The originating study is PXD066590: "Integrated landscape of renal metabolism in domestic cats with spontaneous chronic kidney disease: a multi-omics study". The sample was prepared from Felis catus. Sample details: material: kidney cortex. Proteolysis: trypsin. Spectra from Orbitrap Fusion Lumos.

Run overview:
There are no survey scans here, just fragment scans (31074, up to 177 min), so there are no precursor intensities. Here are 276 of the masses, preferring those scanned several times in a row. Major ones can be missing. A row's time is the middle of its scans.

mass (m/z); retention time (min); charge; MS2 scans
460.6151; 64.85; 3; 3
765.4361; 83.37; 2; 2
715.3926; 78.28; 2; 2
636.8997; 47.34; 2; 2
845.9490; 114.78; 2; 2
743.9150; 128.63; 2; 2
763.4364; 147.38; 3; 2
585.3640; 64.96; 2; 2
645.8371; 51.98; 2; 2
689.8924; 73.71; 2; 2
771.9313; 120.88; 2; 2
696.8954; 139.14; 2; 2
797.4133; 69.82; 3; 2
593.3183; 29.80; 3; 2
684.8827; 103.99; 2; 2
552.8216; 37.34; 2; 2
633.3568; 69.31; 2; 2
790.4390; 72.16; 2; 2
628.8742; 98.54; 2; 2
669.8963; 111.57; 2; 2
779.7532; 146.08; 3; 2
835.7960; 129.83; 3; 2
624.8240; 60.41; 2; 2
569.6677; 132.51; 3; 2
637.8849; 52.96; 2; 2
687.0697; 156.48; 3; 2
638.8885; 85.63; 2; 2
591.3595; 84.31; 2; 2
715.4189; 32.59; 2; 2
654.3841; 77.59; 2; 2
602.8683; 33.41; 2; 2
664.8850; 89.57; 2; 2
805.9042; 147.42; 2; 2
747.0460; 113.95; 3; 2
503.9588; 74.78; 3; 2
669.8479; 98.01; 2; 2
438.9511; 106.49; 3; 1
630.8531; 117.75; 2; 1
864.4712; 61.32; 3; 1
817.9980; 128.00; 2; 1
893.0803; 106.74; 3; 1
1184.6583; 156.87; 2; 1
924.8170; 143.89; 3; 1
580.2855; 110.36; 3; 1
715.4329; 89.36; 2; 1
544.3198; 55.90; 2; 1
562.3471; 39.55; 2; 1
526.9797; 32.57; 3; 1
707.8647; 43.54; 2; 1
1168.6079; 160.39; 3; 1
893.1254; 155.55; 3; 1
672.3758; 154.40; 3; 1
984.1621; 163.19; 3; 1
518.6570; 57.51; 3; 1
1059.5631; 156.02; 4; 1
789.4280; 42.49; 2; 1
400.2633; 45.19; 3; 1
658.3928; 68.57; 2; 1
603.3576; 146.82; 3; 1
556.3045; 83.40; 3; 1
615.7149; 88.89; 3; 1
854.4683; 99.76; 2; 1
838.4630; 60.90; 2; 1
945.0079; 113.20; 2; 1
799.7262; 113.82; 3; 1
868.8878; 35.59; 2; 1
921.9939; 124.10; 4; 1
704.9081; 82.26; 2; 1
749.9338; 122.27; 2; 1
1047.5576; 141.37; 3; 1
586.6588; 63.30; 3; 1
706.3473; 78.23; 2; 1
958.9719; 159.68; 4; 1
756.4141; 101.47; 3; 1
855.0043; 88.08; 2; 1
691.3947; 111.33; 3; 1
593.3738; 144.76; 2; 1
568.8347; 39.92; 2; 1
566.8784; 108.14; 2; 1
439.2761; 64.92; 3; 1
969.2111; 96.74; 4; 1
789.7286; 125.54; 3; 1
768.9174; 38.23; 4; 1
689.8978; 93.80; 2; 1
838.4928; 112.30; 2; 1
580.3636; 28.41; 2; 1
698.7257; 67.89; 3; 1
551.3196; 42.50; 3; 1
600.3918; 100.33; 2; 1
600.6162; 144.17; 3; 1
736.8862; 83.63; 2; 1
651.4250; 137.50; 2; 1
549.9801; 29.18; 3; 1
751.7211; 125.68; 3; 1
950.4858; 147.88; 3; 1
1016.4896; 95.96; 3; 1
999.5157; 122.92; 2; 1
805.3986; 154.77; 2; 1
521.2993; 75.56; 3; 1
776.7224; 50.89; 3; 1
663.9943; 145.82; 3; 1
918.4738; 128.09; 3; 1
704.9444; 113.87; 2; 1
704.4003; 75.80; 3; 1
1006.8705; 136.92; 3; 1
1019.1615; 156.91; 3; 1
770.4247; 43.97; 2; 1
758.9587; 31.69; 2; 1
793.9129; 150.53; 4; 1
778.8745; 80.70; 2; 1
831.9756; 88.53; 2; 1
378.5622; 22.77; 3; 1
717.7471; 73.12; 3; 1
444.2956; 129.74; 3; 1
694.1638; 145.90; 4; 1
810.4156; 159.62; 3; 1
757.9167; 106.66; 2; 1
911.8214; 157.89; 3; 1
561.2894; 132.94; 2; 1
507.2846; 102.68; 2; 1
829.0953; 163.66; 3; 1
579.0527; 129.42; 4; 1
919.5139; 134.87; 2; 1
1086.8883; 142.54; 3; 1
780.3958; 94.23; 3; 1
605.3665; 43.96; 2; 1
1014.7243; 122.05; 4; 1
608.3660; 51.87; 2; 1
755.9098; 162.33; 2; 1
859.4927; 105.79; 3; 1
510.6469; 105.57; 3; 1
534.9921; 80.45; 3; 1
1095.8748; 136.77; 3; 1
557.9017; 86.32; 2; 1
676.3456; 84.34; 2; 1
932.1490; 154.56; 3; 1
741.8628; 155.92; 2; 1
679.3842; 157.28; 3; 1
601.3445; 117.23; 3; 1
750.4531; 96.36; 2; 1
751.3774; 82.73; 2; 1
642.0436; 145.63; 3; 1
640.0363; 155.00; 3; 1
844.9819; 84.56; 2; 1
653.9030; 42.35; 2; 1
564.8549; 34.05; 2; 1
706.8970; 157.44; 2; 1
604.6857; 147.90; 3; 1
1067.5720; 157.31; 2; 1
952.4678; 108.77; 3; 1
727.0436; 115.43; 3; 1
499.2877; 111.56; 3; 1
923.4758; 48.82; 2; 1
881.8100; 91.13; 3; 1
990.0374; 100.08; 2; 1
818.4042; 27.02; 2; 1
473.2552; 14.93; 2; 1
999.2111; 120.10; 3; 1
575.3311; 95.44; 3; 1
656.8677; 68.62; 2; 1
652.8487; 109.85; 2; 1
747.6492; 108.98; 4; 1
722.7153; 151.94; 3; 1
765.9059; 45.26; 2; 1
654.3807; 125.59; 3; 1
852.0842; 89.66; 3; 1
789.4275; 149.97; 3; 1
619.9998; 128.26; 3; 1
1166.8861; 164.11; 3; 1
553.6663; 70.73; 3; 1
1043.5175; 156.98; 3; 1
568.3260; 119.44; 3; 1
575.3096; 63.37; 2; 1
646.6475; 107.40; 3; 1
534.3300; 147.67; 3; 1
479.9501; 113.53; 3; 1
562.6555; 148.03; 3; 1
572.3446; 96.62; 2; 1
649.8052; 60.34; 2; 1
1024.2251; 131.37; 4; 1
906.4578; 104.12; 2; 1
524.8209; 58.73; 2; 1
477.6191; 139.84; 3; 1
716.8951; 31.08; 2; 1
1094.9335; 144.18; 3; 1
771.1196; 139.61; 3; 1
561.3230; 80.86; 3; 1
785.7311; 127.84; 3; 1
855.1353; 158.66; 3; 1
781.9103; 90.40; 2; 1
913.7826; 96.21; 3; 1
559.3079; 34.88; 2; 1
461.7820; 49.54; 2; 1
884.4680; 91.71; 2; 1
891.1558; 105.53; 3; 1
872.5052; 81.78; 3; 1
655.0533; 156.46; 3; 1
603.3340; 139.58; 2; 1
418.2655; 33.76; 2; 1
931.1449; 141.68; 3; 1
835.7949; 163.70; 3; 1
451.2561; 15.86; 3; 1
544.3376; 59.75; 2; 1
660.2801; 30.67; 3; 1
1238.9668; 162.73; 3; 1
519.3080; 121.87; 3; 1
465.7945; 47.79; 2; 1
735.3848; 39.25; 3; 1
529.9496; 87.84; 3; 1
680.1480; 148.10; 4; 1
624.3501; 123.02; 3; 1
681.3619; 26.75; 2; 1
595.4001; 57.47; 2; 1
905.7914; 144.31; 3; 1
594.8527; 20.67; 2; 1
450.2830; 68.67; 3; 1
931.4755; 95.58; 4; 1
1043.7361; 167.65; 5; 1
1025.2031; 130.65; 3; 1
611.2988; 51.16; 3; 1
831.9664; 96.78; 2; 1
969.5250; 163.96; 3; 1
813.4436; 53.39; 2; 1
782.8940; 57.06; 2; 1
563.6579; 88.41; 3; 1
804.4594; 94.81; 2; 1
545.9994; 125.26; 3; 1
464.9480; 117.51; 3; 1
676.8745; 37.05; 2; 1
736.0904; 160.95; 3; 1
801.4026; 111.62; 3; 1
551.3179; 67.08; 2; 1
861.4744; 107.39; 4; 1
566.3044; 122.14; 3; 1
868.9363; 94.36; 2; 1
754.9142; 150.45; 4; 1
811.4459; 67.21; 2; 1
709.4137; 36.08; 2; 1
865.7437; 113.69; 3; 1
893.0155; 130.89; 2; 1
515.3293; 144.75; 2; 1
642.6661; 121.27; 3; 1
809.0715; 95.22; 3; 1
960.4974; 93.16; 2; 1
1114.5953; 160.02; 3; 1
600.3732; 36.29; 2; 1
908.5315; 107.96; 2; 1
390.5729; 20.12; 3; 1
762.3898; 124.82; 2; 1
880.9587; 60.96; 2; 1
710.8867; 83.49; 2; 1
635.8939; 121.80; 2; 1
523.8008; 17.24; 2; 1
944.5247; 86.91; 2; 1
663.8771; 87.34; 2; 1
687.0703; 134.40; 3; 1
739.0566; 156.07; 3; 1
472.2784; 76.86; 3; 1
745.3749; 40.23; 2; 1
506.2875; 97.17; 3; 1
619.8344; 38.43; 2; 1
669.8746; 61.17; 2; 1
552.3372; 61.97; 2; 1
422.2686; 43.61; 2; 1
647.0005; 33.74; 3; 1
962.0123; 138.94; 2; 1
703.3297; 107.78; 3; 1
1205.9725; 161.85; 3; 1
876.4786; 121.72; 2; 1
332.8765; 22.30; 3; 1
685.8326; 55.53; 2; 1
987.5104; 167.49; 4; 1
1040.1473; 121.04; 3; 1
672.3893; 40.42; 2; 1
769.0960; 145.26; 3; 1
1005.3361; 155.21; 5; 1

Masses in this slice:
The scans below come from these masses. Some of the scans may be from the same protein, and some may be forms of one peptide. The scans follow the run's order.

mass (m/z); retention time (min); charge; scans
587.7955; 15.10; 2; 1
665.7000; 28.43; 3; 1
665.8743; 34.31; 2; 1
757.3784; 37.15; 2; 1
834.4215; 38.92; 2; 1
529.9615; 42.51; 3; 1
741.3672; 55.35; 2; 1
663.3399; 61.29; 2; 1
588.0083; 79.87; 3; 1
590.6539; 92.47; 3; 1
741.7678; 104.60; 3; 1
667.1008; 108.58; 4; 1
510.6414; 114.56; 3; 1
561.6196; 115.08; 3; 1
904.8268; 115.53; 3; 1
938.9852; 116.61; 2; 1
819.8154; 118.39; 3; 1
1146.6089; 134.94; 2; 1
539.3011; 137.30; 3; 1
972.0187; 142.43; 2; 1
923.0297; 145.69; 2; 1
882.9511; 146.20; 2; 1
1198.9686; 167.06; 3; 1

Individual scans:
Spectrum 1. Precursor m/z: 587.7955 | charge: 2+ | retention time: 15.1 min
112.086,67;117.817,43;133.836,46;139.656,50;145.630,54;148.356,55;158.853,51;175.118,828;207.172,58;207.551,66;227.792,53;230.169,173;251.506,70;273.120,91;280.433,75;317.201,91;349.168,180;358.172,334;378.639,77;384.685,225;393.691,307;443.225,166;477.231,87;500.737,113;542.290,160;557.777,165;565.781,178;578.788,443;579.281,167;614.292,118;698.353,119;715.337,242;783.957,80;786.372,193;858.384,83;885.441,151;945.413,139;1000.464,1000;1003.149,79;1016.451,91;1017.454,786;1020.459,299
Peaks accounted for: y1 (175.118), y6 (698.353), y7 (858.384), b1 (317.201), b2 (477.231), b3 (614.292), b4 (715.337), b4 2+ (358.172), b5 (786.372), b5 2+ (393.691), b6 (885.441), b6 2+ (443.225), b7 (1000.464), b7 2+ (500.737), y2-NH3 (273.120), b4-H2O 2+ (349.168), b5-H2O 2+ (384.685), precursor-H2O 2+ (578.788), precursor-NH3 2+ (579.281), Imm-R-NH3 (112.086), cleaved tag (230.169)
Peptide candidates:
  (+229.16)-SC(+57.02)HTAVDR (0.99)
Protein: Serotransferrin (TF, A0ABI7XZV6)

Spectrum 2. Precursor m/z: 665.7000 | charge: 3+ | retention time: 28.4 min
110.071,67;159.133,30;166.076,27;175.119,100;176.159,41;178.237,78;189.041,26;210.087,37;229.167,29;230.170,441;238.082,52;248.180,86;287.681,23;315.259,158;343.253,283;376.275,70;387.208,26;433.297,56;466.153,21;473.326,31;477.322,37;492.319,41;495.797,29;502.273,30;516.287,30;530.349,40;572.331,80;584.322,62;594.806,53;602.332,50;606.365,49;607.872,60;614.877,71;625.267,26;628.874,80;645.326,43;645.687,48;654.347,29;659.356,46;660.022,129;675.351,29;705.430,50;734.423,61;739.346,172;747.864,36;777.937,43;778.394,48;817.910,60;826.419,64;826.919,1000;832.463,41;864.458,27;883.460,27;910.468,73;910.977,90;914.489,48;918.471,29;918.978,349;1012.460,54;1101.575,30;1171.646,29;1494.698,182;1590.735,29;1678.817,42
Peaks accounted for: y1 (175.119), y6 (739.346), y8 (1012.460), y11 2+ (778.394), y12 2+ (826.919), b1 (343.253), b5 2+ (492.319), b6 2+ (572.331), b7 2+ (628.874), b9 2+ (734.423), b10 2+ (777.937), y5-NH3 (625.267), y12-H2O 2+ (817.910), a1 (315.259), precursor-NH3 3+ (660.022), PGK(+229.16)EC(+57.02)I internal (914.489), Imm-H (110.071), cleaved tag (230.170)
Peptide candidates:
  (+229.16)-IPGK(+229.16)EC(+57.02)IPNSHER (0.99)
Protein: Serotransferrin (TF, A0ABI7XZV6)

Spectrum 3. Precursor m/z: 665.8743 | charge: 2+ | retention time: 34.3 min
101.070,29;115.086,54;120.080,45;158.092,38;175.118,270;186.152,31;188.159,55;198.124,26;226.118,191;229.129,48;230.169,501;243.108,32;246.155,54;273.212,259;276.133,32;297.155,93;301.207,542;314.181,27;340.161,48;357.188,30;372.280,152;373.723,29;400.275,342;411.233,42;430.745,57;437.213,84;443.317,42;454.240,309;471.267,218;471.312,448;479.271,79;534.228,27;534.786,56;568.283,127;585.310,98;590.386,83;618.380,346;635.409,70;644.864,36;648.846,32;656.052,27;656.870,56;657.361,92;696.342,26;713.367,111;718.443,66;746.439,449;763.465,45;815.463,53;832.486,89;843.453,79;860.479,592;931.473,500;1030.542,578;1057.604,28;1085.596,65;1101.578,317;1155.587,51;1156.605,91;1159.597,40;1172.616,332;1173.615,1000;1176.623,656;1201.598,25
Peaks accounted for: y1 (175.118), y2 (246.155), y4 (471.267), y5 (585.310), y6 (713.367), y6 2+ (357.188), y8 (931.473), y9 (1030.542), b1 (301.207), b2 (400.275), b3 (471.312), b4 (618.380), b5 (746.439), b6 (860.479), b8 (1085.596), y1-NH3 (158.092), y2-NH3 (229.129), y4-NH3 (454.240), y5-NH3 (568.283), y6-NH3 (696.342), b6-NH3 (843.453), a1 (273.212), a2 (372.280), a3 (443.317), a4 (590.386), a5 (718.443), a6 (832.486), a8 (1057.604), precursor-H2O 2+ (656.870), precursor-NH3 2+ (657.361), PQ-CO internal (198.124), PQ internal (226.118), QN internal (243.108), FQ internal (276.133), PQA internal (297.155), QNP internal (340.161), Imm-Q (101.070), Imm-F (120.080), cleaved tag (230.169)
Peptide candidates:
  (+229.16)-AVAFQNPQAR (0.99)
Protein: Ubiquinol-cytochrome c reductase core protein 2 (UQCRC2, A0ABI7YQ76)

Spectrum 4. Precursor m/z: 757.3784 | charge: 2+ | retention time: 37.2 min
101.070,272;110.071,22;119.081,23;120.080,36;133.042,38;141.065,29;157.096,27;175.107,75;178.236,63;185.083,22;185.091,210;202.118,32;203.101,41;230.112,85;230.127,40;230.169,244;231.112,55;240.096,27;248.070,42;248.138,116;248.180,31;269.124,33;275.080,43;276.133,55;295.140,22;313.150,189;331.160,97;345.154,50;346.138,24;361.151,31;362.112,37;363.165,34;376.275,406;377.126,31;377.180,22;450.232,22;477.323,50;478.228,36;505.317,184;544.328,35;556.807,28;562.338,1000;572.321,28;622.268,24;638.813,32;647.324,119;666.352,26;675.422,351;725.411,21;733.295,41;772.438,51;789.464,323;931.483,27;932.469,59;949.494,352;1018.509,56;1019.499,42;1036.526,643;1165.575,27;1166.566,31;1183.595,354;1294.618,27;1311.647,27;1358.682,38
Peaks accounted for: none
Peptide candidates: none found

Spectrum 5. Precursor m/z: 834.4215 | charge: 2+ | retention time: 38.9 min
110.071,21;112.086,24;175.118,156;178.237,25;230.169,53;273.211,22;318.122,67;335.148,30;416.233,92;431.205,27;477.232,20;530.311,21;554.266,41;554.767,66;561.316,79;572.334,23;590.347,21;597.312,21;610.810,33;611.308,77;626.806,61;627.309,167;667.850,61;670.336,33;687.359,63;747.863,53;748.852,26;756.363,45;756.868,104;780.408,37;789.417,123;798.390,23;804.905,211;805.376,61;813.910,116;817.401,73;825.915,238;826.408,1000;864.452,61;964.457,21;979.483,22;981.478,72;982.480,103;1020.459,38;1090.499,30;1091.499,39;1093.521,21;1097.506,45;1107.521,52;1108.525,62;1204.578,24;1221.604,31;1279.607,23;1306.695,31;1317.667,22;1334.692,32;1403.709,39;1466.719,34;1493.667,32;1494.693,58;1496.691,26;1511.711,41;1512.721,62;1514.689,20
Peaks accounted for: y1 (175.118), y2 (335.148), y4 (561.316), y7 (981.478), y9 2+ (626.806), b2 (416.233), b3 (572.334), b4 (687.359), b7 (1107.521), b7 2+ (554.266), b8 2+ (610.810), y2-NH3 (318.122), y3-NH3 (431.205), y7-NH3 (964.457), b4-NH3 (670.336), b5-NH3 (798.390), b7-NH3 (1090.499), a1 (273.211), Imm-R-NH3 (112.086), cleaved tag (230.169), b7-NH3 13C (1091.499), b7 13C (1108.525)
Peptide candidates:
  (+229.16)-ADRDQYELLC(+57.02)R (0.99)
Protein: Serotransferrin (TF, A0ABI7XZV6)

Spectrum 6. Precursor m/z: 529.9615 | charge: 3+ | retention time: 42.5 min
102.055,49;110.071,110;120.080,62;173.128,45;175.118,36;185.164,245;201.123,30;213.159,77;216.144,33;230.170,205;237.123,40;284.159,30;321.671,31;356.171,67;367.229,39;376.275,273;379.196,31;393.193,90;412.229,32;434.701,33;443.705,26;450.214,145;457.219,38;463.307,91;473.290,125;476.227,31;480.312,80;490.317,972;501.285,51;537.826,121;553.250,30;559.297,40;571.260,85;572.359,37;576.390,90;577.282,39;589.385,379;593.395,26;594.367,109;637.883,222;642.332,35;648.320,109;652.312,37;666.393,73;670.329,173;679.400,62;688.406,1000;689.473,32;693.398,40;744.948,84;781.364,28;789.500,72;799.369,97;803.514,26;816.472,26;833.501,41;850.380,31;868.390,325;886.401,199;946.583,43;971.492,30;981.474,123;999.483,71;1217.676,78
Peaks accounted for: y1 (376.275), y2 (490.317), y3 (589.385), y5 (789.500), b3 (356.171), b4 (457.219), b5 (571.260), b6 (670.329), b7 (799.369), b8 (886.401), b8 2+ (443.705), b9 (999.483), y2-NH3 (473.290), y3-NH3 (572.359), b5-H2O (553.250), b6-H2O (652.312), b7-H2O (781.364), b8-H2O (868.390), b8-H2O 2+ (434.701), b9-H2O (981.474), a6 (642.332), a9 (971.492), SL-CO internal (173.128), LV-CO internal (185.164), SL internal (201.123), LV internal (213.159), Imm-E (102.055), Imm-H (110.071), Imm-F (120.080), cleaved tag (230.170)
Peptide candidates:
  FAHTNVESLVNK(+229.16) (0.99)
Protein: Protein disulfide-isomerase (PDIA3, A0ABI8ACP4)

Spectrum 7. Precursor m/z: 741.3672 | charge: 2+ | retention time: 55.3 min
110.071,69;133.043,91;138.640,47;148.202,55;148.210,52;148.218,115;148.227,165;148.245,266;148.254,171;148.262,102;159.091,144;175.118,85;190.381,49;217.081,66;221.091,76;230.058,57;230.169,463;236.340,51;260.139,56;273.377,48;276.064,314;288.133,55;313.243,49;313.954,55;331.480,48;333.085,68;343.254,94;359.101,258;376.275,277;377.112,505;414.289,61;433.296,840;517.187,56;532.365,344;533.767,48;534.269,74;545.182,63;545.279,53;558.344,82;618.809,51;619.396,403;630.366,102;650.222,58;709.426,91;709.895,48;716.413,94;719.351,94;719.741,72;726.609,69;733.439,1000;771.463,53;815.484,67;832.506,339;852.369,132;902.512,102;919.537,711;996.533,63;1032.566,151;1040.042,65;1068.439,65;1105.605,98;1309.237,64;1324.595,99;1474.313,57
Peaks accounted for: y1 (376.275), y2 (433.296), y3 (532.365), y4 (619.396), y5 (733.439), y6 (832.506), y7 (919.537), b2 (276.064), b3 (377.112), b5 (650.222), y5-NH3 (716.413), y6-NH3 (815.484), y7-NH3 (902.512), b3-H2O (359.101), b4-H2O (545.182), a1 (133.043), DT internal (217.081), TW-CO internal (260.139), TW internal (288.133), Imm-W (159.091), cleaved tag (230.169)
Peptide candidates:
  C(+57.02)DTWSVNSVGK(+229.16) (0.99)
Protein: Serotransferrin (TF, A0ABI7XZV6)

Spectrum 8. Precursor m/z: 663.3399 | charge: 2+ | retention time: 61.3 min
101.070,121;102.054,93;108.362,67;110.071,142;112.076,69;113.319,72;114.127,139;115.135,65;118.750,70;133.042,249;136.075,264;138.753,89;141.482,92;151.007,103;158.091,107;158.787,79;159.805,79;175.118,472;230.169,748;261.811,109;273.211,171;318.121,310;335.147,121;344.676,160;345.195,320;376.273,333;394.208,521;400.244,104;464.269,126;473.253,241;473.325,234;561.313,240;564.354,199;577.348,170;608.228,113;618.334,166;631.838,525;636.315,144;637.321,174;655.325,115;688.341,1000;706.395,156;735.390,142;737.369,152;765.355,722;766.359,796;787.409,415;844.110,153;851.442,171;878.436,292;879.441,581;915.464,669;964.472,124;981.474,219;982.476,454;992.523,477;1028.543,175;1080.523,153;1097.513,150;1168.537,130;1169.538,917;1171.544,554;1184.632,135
Compared with scan 5, the neutral mass is about 342.16 Da lighter. Recurring here: that scan's y1, y2, y4 and y7. Moved by the same mass: that scan's b4 to 345.195 (b1 here), b7 to 765.355 (b4 here).
Peaks accounted for: y1 (175.118), y2 (335.147), y4 (561.313), y7 (981.474), b1 (345.195), b2 (473.253), b3 (636.315), b4 (765.355), b5 (878.436), y1-NH3 (158.091), y2-NH3 (318.121), Imm-Q (101.070), Imm-E (102.054), Imm-C(cam) (133.042), Imm-Y (136.075), cleaved tag (230.169)
Peptide candidates:
  (+229.16)-DQYELLC(+57.02)R (0.99)
Protein: Serotransferrin (TF, A0ABI7XZV6)

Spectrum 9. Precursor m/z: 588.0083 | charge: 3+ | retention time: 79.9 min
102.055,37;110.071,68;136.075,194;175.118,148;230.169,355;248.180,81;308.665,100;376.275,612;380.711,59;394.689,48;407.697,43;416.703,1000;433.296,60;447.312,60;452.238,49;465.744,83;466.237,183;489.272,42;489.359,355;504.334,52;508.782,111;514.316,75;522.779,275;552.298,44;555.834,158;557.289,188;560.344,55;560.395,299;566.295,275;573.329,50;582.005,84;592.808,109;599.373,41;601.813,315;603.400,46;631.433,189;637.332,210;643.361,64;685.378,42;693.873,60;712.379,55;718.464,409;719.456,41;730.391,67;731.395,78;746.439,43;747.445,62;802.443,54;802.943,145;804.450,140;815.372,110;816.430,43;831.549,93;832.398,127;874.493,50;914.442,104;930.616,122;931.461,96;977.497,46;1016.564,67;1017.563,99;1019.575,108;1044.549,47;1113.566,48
Peaks accounted for: y1 (376.275), y2 (489.359), y3 (560.395), y4 (631.433), y5 (718.464), y6 (831.549), y7 (930.616), b3 2+ (308.665), b5 (832.398), b5 2+ (416.703), b6 (931.461), b6 2+ (466.237), b7 (1044.549), b7 2+ (522.779), b8 2+ (566.295), b9 2+ (601.813), b10 2+ (637.332), b11 2+ (693.873), y8-H2O 2+ (514.316), b5-NH3 (815.372), b5-H2O 2+ (407.697), b6-NH3 (914.442), b8-H2O (1113.566), b8-H2O 2+ (557.289), b9-H2O 2+ (592.808), precursor-H2O 3+ (582.005), cleaved tag (230.169)
Peptide candidates:
  (+229.16)-DRDTDVLSAALK(+229.16) (0.99)
Protein: Coiled-coil domain containing 51 (CCDC51, A0ABI8ALV5)

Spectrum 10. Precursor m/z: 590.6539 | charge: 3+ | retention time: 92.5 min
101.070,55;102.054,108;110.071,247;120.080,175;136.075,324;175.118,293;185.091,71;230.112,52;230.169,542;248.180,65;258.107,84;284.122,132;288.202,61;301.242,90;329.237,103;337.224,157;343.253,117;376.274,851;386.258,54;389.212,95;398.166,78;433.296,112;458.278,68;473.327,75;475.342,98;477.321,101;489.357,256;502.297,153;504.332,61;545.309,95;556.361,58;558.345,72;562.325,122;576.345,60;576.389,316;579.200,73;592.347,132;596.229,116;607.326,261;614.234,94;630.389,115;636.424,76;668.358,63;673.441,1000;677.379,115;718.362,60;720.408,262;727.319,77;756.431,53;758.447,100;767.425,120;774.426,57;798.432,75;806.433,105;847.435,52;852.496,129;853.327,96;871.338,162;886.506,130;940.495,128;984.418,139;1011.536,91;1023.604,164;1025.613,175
Peaks accounted for: y1 (376.274), y2 (489.357), y3 (576.389), y4 (673.441), y4 2+ (337.224), y8 2+ (558.345), b2 (258.107), b8 (871.338), b9 (984.418), b8-H2O (853.327), a1 (101.070), a2 (230.112), EPG internal (284.122), PGEN internal (398.166), PGENSE internal (614.234), Imm-E (102.054), cleaved tag (230.169)
Peptide candidates:
  QEPGENSEILPSLK(+229.16) (0.99)
Protein: Glutathione peroxidase (GPX3, A0ABI7YDU6)

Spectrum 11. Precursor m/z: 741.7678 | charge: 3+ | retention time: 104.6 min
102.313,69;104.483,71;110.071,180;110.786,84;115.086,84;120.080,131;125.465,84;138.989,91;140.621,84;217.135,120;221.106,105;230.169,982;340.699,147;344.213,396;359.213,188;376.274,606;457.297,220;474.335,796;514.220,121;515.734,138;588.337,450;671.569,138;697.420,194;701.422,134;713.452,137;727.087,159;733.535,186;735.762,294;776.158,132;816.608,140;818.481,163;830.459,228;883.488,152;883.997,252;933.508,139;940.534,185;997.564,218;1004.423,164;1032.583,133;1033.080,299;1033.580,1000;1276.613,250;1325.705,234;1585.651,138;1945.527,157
Peaks accounted for: y1 (376.274), y2 (733.535), y4 2+ (474.335), y8 2+ (697.420), y10 2+ (818.481), y11 2+ (883.997), y12 2+ (940.534), b1 (344.213), b2 (457.297), b3 (588.337), b4 (701.422), b5 (830.459), b9 (1276.613), precursor-H2O 3+ (735.762), cleaved tag (230.169)
Peptide candidates:
  (+229.16)-NLMIETTEDTIK(+229.16)K(+229.16) (0.99)
Protein: RNA-binding protein 47 (RBM47, A0ABI7YPA3)

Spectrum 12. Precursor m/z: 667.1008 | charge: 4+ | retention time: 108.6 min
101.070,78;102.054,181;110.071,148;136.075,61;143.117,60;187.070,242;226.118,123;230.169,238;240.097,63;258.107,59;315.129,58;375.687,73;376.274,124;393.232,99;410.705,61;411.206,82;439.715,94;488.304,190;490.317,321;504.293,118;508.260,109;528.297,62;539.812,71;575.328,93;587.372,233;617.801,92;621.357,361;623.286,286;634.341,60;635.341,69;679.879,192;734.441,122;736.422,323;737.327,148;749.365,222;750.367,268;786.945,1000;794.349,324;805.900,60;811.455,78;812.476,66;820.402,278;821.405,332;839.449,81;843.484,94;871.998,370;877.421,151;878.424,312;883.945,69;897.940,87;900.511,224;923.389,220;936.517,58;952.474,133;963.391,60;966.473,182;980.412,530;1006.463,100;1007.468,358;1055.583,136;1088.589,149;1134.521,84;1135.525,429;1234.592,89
Peaks accounted for: y1 (376.274), y2 (490.317), y3 (621.357), y4 (734.441), y7 (1055.583), y7 2+ (528.297), y9 2+ (679.879), y10 2+ (736.422), y11 2+ (786.945), y12 2+ (843.484), y13 2+ (871.998), y14 2+ (936.517), b1 (393.232), b2 (508.260), b3 (623.286), b4 (737.327), b5 (794.349), b6 (923.389), b7 (980.412), b12 2+ (805.900), b14 2+ (897.940), b15 2+ (966.473), b7-NH3 (963.391), GE internal (187.070), Imm-E (102.054), Imm-H (110.071), Imm-Y (136.075), cleaved tag (230.169)
Peptide candidates:
  (+229.16)-YDDNGEGITLFRPSHLMNK(+229.16) (0.99)
Protein: Protein disulfide-isomerase (PDIA3, A0ABI8ACP4)

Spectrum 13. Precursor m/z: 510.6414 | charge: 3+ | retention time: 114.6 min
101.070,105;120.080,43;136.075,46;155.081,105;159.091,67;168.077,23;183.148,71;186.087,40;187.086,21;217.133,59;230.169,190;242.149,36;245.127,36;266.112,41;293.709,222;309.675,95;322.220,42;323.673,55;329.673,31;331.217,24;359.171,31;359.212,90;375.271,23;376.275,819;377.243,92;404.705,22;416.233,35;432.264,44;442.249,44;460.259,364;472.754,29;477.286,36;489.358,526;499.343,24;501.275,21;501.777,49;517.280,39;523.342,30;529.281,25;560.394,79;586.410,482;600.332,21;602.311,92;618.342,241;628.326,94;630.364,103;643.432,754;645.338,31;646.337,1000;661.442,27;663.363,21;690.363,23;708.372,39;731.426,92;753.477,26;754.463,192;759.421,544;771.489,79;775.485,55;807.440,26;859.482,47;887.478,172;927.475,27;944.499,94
Peaks accounted for: y1 (376.275), y2 (489.358), y3 (586.410), y3 2+ (293.709), y4 (643.432), y4 2+ (322.220), y5 (771.489), b1 (359.212), b2 (460.259), b3 (646.337), b4 (759.421), b5 (887.478), b6 (944.499), y5-NH3 (754.463), b2-H2O (442.249), b3-H2O (628.326), b6-NH3 (927.475), a1 (331.217), a2 (432.264), a3 (618.342), a4 (731.426), a5 (859.482), GP internal (155.081), QG internal (186.087), LQ internal (242.149), Imm-Q (101.070), Imm-W (159.091), cleaved tag (230.169)
Peptide candidates:
  (+229.16)-ETWLQGPLK(+229.16) (0.99)
Protein: glutathione transferase (GSTP1, A0ABI7Z468)

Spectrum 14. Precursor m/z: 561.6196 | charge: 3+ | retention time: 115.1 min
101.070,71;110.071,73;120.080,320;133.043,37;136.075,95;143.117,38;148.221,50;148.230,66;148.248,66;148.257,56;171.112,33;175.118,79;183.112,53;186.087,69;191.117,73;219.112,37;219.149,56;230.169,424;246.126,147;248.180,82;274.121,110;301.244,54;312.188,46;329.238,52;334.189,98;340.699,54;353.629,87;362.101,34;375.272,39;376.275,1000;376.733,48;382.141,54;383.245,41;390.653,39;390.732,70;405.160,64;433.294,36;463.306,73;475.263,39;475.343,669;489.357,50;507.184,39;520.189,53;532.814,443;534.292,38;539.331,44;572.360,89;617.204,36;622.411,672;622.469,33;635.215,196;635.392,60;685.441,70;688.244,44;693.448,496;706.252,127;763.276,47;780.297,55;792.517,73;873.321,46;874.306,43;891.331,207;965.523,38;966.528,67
Peaks accounted for: y1 (376.275), y2 (475.343), y3 (622.411), y4 (693.448), y5 (792.517), b2 (274.121), b3 (405.160), b4 (520.189), b5 (635.215), b6 (706.252), b7 (763.276), b8 (891.331), b5-H2O (617.204), b6-H2O (688.244), b8-H2O (873.321), b8-NH3 (874.306), a1 (133.043), a2 (246.126), VA-CO internal (143.117), VA internal (171.112), GQ internal (186.087), AF-CO internal (191.117), AF internal (219.112), MDD internal (362.101), Imm-Q (101.070), Imm-F (120.080), cleaved tag (230.169)
Peptide candidates:
  C(+57.02)LMDDAGQVAFVK(+229.16) (0.99)
Protein: Serotransferrin (TF, A0ABI7XZV6)

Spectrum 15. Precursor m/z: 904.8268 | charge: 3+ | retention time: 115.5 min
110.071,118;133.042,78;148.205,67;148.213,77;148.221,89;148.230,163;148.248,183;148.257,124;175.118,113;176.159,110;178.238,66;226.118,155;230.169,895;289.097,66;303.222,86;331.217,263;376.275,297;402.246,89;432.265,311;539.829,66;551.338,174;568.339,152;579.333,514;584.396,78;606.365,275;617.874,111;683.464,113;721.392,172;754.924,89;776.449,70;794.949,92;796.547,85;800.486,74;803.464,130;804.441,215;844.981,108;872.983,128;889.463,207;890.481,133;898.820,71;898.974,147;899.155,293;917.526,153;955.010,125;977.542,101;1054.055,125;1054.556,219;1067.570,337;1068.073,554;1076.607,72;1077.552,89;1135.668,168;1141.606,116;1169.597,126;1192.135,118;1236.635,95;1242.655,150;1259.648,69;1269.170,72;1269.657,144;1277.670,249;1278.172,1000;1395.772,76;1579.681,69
Peaks accounted for: y1 (376.275), y3 (606.365), y4 (721.392), y5 2+ (539.829), y6 (1135.668), y6 2+ (568.339), y7 2+ (617.874), y12 2+ (955.010), y14 2+ (1067.570), b1 (331.217), b2 (432.265), b3 (579.333), b5 (804.441), b6 (917.526), b7 (1077.552), b14 2+ (1054.055), y11-H2O 2+ (889.463), a1 (303.222), a3 (551.338), a5 (776.449), precursor-H2O 3+ (898.820), precursor-NH3 3+ (899.155), Imm-C(cam) (133.042), cleaved tag (230.169), b14 2+ 13C (1054.556), y14 2+ 13C (1068.073)
Peptide candidates:
  (+229.16)-TTFPQLC(+57.02)QLC(+57.02)VGK(+229.16)DTEK(+229.16) (0.99)
Protein: Serotransferrin (TF, A0ABI7XZV6)

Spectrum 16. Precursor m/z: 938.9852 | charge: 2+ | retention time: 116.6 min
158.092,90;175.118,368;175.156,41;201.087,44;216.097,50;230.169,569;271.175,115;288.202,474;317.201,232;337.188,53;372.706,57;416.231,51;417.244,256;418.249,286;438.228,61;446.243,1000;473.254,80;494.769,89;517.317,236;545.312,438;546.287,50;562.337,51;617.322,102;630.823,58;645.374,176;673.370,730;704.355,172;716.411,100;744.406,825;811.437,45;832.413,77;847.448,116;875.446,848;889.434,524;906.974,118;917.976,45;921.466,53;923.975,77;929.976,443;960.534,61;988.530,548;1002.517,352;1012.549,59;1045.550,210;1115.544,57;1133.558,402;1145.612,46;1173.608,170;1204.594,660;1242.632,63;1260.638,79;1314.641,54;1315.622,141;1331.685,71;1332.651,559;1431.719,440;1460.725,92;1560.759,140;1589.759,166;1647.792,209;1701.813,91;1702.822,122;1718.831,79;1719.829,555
Peaks accounted for: y1 (175.118), y2 (288.202), y3 (417.244), y4 (546.287), y5 (617.322), y6 (704.355), y7 (832.413), y8 (889.434), y9 (1002.517), y10 (1133.558), y11 (1204.594), y12 (1332.651), y13 (1431.719), y14 (1560.759), b1 (317.201), b2 (446.243), b3 (545.312), b4 (673.370), b5 (744.406), b6 (875.446), b7 (988.530), b8 (1045.550), b9 (1173.608), b10 (1260.638), b11 (1331.685), b12 (1460.725), b13 (1589.759), y1-NH3 (158.092), y2-NH3 (271.175), y10-H2O (1115.544), y12-NH3 (1315.622), b10-H2O (1242.632), b11-NH3 (1314.641), a2 (418.249), a3 (517.317), a4 (645.374), a5 (716.411), a6 (847.448), a7 (960.534), a9 (1145.612), precursor-H2O 2+ (929.976), AE internal (201.087), QS internal (216.097), cleaved tag (230.169)
Peptide candidates:
  (+229.16)-SEVQAMLGQSAEELR (0.99)
Protein: Apolipoprotein E (NOP53, A0ABI7Y791)

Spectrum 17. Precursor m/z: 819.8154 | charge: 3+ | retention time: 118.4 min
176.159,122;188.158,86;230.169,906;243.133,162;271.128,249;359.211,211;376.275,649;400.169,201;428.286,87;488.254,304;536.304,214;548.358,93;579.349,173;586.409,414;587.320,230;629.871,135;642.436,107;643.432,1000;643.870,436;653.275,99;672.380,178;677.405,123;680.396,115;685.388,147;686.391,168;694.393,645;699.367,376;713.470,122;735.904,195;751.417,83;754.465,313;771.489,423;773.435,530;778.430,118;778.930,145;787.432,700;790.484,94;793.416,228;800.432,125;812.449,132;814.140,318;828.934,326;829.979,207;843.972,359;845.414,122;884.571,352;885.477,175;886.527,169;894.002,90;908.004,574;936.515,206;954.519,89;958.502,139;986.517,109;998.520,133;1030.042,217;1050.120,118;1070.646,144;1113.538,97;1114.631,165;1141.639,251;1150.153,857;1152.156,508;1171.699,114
Relative to scan 13, the neutral mass is about 927.52 Da heavier. Shared peaks include scan 13's b1, y1, y3, y4 and y5.
Peaks accounted for: y1 (376.275), y3 (586.409), y4 (643.432), y5 (771.489), y6 (884.571), y7 (1070.646), y8 (1171.699), y11 2+ (886.527), y14 2+ (1050.120), b1 (359.211), b2 (488.254), b3 (587.320), b4 (686.391), b5 (800.432), b6 2+ (579.349), b7 2+ (643.870), b8 2+ (694.393), b9 2+ (787.432), b10 2+ (843.972), b11 2+ (908.004), b12 2+ (936.515), y5-NH3 (754.465), b8-H2O 2+ (685.388), b9-H2O 2+ (778.430), precursor-NH3 3+ (814.140), cleaved tag (230.169), b9-H2O 2+ 13C (778.930)
Peptide candidates:
  (+229.16)-EEVVNK(+229.16)ETWLQGPLK(+229.16) (0.99)
Protein: glutathione transferase (GSTP1, A0ABI7Z468)

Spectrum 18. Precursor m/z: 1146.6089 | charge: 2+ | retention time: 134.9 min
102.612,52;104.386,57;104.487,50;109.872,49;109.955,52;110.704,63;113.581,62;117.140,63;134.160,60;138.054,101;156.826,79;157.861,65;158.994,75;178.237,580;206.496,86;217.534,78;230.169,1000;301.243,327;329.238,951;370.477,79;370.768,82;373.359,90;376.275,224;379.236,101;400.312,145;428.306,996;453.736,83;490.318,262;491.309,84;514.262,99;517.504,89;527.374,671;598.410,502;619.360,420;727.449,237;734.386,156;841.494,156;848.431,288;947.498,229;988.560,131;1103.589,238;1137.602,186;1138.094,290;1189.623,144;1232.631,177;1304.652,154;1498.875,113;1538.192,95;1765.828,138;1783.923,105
Peaks accounted for: y1 (376.275), y2 (490.318), y3 (619.360), y4 (734.386), y5 (848.431), y6 (947.498), y8 (1189.623), y9 (1304.652), y13 (1765.828), b1 (329.238), b2 (428.306), b3 (527.374), b4 (598.410), b5 (727.449), b6 (841.494), b7 (988.560), b8 (1103.589), b9 (1232.631), a1 (301.243), a2 (400.312), precursor-H2O 2+ (1137.602), precursor-NH3 2+ (1138.094), cleaved tag (230.169)
Peptide candidates:
  (+229.16)-VVVAENFDEIVNDENK(+229.16) (0.99)
Protein: Protein disulfide-isomerase (PDIA3, A0ABI8ACP4)

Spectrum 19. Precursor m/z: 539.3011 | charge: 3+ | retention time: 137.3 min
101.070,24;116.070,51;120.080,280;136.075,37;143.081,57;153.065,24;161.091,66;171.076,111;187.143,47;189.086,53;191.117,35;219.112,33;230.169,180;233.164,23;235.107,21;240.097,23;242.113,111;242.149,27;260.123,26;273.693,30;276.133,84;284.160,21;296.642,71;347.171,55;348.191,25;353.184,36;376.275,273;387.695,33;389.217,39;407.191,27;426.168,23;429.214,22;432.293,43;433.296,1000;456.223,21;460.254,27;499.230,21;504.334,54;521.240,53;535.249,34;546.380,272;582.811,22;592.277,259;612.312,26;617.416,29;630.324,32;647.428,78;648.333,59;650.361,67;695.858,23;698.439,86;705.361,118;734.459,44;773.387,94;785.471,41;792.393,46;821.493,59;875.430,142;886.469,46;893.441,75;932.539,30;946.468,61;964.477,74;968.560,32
Peaks accounted for: y1 (376.275), y2 (433.296), y3 (546.380), y3 2+ (273.693), y4 (647.428), y5 (734.459), y6 (821.493), y7 (968.560), b2 (189.086), b3 (260.123), b4 (407.191), b5 (535.249), b6 (648.333), b2-H2O (171.076), b3-H2O (242.113), b6-H2O (630.324), a2 (161.091), AF-CO internal (191.117), AF internal (219.112), FS internal (235.107), QL internal (242.149), FQ internal (276.133), AFQ internal (347.171), LFS internal (348.191), FQL internal (389.217), AFQL internal (460.254), Imm-Q (101.070), Imm-F (120.080), cleaved tag (230.169)
Peptide candidates:
  STAFQLFSSTLGK(+229.16) (0.99)
Protein: Serotransferrin (TF, A0ABI7XZV6)

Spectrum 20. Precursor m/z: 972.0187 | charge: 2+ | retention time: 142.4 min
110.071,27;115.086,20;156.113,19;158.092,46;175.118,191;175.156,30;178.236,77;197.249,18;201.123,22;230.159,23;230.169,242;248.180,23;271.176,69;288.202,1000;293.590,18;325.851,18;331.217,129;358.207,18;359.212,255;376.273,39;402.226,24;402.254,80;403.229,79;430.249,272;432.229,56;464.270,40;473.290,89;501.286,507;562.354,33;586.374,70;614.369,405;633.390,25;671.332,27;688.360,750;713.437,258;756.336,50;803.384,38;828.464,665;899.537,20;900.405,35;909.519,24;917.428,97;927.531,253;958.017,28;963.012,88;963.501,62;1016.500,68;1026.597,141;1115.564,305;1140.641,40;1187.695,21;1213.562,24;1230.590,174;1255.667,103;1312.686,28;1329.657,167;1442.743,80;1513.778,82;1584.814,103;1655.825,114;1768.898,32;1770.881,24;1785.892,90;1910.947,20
Peaks accounted for: y1 (175.118), y2 (288.202), y3 (403.229), y6 (688.360), y7 (803.384), y8 (917.428), y9 (1016.500), y10 (1115.564), y11 (1230.590), y12 (1329.657), y13 (1442.743), y14 (1513.778), y15 (1584.814), b1 (359.212), b2 (430.249), b3 (501.286), b4 (614.369), b5 (713.437), b6 (828.464), b7 (927.531), b8 (1026.597), b9 (1140.641), b10 (1255.667), b11 (1312.686), b14 (1655.825), b15 (1768.898), y1-NH3 (158.092), y2-NH3 (271.176), y6-NH3 (671.332), y8-NH3 (900.405), y11-NH3 (1213.562), b7-H2O (909.519), a1 (331.217), a2 (402.254), a3 (473.290), a4 (586.374), a7 (899.537), precursor-H2O 2+ (963.012), precursor-NH3 2+ (963.501), cleaved tag (230.169)
Peptide candidates:
  (+229.16)-EAALVDVVNDGVEDLR (0.99)
Protein: glutathione transferase (GSTP1, A0ABI7Z468)

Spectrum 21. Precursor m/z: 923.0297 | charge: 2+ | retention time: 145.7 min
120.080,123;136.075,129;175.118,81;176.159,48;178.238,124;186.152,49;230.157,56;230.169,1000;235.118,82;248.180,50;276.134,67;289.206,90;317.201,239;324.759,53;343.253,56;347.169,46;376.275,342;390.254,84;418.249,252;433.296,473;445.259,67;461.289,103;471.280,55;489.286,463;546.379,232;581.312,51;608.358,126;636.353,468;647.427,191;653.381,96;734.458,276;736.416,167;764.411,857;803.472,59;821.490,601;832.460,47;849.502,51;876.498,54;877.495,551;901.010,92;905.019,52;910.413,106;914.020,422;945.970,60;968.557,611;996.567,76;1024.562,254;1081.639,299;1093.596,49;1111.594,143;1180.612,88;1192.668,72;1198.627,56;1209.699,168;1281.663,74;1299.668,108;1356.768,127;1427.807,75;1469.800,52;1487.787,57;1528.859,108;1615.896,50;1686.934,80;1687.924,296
Against scan 19, this peptide measures about 229.16 Da heavier. The peaks in common include scan 19's y1, y2, y3, y4, y5, y6 and y7. Moved by the same mass: scan 19's b2 to 418.249, b3 to 489.286, b4 to 636.353, b5 to 764.411, b6 to 877.495.
Peaks accounted for: y1 (376.275), y2 (433.296), y3 (546.379), y4 (647.427), y5 (734.458), y6 (821.490), y7 (968.557), y8 (1081.639), y9 (1209.699), y10 (1356.768), y11 (1427.807), y12 (1528.859), b1 (317.201), b2 (418.249), b3 (489.286), b4 (636.353), b5 (764.411), b6 (877.495), b7 (1024.562), b8 (1111.594), b9 (1198.627), b10 (1299.668), y6-H2O (803.472), y9-NH3 (1192.668), b3-H2O (471.280), b9-H2O (1180.612), b10-H2O (1281.663), a1 (289.206), a2 (390.254), a3 (461.289), a4 (608.358), a5 (736.416), a6 (849.502), a7 (996.567), precursor-H2O 2+ (914.020), FQ internal (276.134), AFQ internal (347.169), Imm-F (120.080), cleaved tag (230.169)
Peptide candidates:
  (+229.16)-STAFQLFSSTLGK(+229.16) (0.99)
Protein: Serotransferrin (TF, A0ABI7XZV6)

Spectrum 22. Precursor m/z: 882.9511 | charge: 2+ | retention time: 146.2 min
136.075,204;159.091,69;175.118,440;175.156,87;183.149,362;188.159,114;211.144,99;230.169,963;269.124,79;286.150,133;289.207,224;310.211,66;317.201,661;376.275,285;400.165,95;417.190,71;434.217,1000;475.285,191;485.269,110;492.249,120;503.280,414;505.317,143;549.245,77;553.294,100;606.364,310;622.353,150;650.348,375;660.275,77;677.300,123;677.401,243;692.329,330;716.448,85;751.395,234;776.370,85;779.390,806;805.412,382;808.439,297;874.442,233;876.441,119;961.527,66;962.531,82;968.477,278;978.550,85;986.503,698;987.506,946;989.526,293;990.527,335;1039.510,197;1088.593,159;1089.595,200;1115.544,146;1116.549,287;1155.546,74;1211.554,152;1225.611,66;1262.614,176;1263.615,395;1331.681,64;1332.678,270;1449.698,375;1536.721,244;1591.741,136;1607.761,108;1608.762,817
Peaks accounted for: y1 (175.118), y3 (434.217), y4 (549.245), y5 (677.300), y6 (776.370), y8 (986.503), y9 (1115.544), y10 (1262.614), b1 (317.201), b2 (503.280), b3 (650.348), b4 (779.390), b5 (876.441), b6 (989.526), b7 (1088.593), b9 (1331.681), y2-NH3 (286.150), y3-NH3 (417.190), y5-NH3 (660.275), b2-H2O (485.269), a1 (289.207), a2 (475.285), a3 (622.353), a4 (751.395), a6 (961.527), precursor-NH3 2+ (874.442), PL-CO internal (183.149), PL internal (211.144), PLV internal (310.211), PLVQD internal (553.294), Imm-W (159.091), cleaved tag (230.169), b6 13C (990.527), b7 13C (1089.595)
Peptide candidates:
  (+229.16)-SWFEPLVQDMQR (0.99)
Protein: Apolipoprotein E (NOP53, A0ABI7Y791)

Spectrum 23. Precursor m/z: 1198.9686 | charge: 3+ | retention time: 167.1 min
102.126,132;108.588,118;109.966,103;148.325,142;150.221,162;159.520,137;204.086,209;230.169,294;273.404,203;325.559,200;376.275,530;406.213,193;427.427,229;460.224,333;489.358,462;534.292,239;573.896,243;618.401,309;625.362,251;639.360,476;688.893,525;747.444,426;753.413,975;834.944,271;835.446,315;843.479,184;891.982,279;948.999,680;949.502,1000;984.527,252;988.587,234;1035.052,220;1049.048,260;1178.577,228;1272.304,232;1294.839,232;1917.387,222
Peaks accounted for: y1 (376.275), y2 (489.358), y3 (618.401), y4 (747.444), y6 (988.587), b2 (460.224), b5 2+ (534.292), b7 2+ (639.360), b8 2+ (688.893), b9 2+ (753.413), b10 2+ (834.944), b12 2+ (948.999), b13 2+ (984.527), cleaved tag (230.169), b10 2+ 13C (835.446), b12 2+ 13C (949.502)
Peptide candidates:
  (+229.16)-DDSYK(+229.16)PIVEYIDAQFEAYLQEELK(+229.16) at M+1 (0.98)
Protein: Septin 11 (SEPTIN11, A0ABI8A0Q8)

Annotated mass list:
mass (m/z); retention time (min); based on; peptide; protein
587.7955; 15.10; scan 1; (+229.16)-SC(+57.02)HTAVDR; Serotransferrin (A0ABI7XZV6)
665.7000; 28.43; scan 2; (+229.16)-IPGK(+229.16)EC(+57.02)IPNSHER; Serotransferrin (A0ABI7XZV6)
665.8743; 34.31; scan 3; (+229.16)-AVAFQNPQAR; UQCRC2
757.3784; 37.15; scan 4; not assigned; -
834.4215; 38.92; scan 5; (+229.16)-ADRDQYELLC(+57.02)R; Serotransferrin (A0ABI7XZV6)
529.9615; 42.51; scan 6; FAHTNVESLVNK(+229.16); PDIA3
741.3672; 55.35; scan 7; C(+57.02)DTWSVNSVGK(+229.16); Serotransferrin (A0ABI7XZV6)
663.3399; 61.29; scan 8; (+229.16)-DQYELLC(+57.02)R; Serotransferrin (A0ABI7XZV6)
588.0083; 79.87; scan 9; (+229.16)-DRDTDVLSAALK(+229.16); CCDC51
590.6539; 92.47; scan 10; QEPGENSEILPSLK(+229.16); GPX3
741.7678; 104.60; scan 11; (+229.16)-NLMIETTEDTIK(+229.16)K(+229.16); RBM47
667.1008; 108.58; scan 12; (+229.16)-YDDNGEGITLFRPSHLMNK(+229.16); PDIA3
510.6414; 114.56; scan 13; (+229.16)-ETWLQGPLK(+229.16); GSTP1
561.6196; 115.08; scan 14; C(+57.02)LMDDAGQVAFVK(+229.16); Serotransferrin (A0ABI7XZV6)
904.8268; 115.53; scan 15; (+229.16)-TTFPQLC(+57.02)QLC(+57.02)VGK(+229.16)DTEK(+229.16); Serotransferrin (A0ABI7XZV6)
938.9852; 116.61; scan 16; (+229.16)-SEVQAMLGQSAEELR; NOP53
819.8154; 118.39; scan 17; (+229.16)-EEVVNK(+229.16)ETWLQGPLK(+229.16); GSTP1
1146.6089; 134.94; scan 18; (+229.16)-VVVAENFDEIVNDENK(+229.16); PDIA3
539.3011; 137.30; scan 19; STAFQLFSSTLGK(+229.16); Serotransferrin (A0ABI7XZV6)
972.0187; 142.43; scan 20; (+229.16)-EAALVDVVNDGVEDLR; GSTP1
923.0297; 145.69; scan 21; (+229.16)-STAFQLFSSTLGK(+229.16); Serotransferrin (A0ABI7XZV6)
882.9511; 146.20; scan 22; (+229.16)-SWFEPLVQDMQR; NOP53
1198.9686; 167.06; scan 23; (+229.16)-DDSYK(+229.16)PIVEYIDAQFEAYLQEELK(+229.16) at M+1; SEPTIN11

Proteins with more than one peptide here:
- Scans 1, 2, 5, 7, 8, 14, 15, 19 and 21: 8 peptides of Serotransferrin (TF, A0ABI7XZV6). These scans cover residues 184-200, 218-230, 242-252, 303-315, 379-389, 475-482 and 530-542 of its 708 residues.
- Scans 6, 12 and 18: 3 peptides of Protein disulfide-isomerase (PDIA3, A0ABI8ACP4). These scans cover residues 184-214 and 380-395 of its 505 residues.
- Scans 13, 17 and 20: 3 peptides of glutathione transferase (GSTP1, A0ABI7Z468). These scans cover residues 259-273 and 314-329 of its 438 residues.
- Scans 16 and 22: 2 peptides of Apolipoprotein E (NOP53, A0ABI7Y791). These scans cover residues 125-139 and 257-268 of its 293 residues.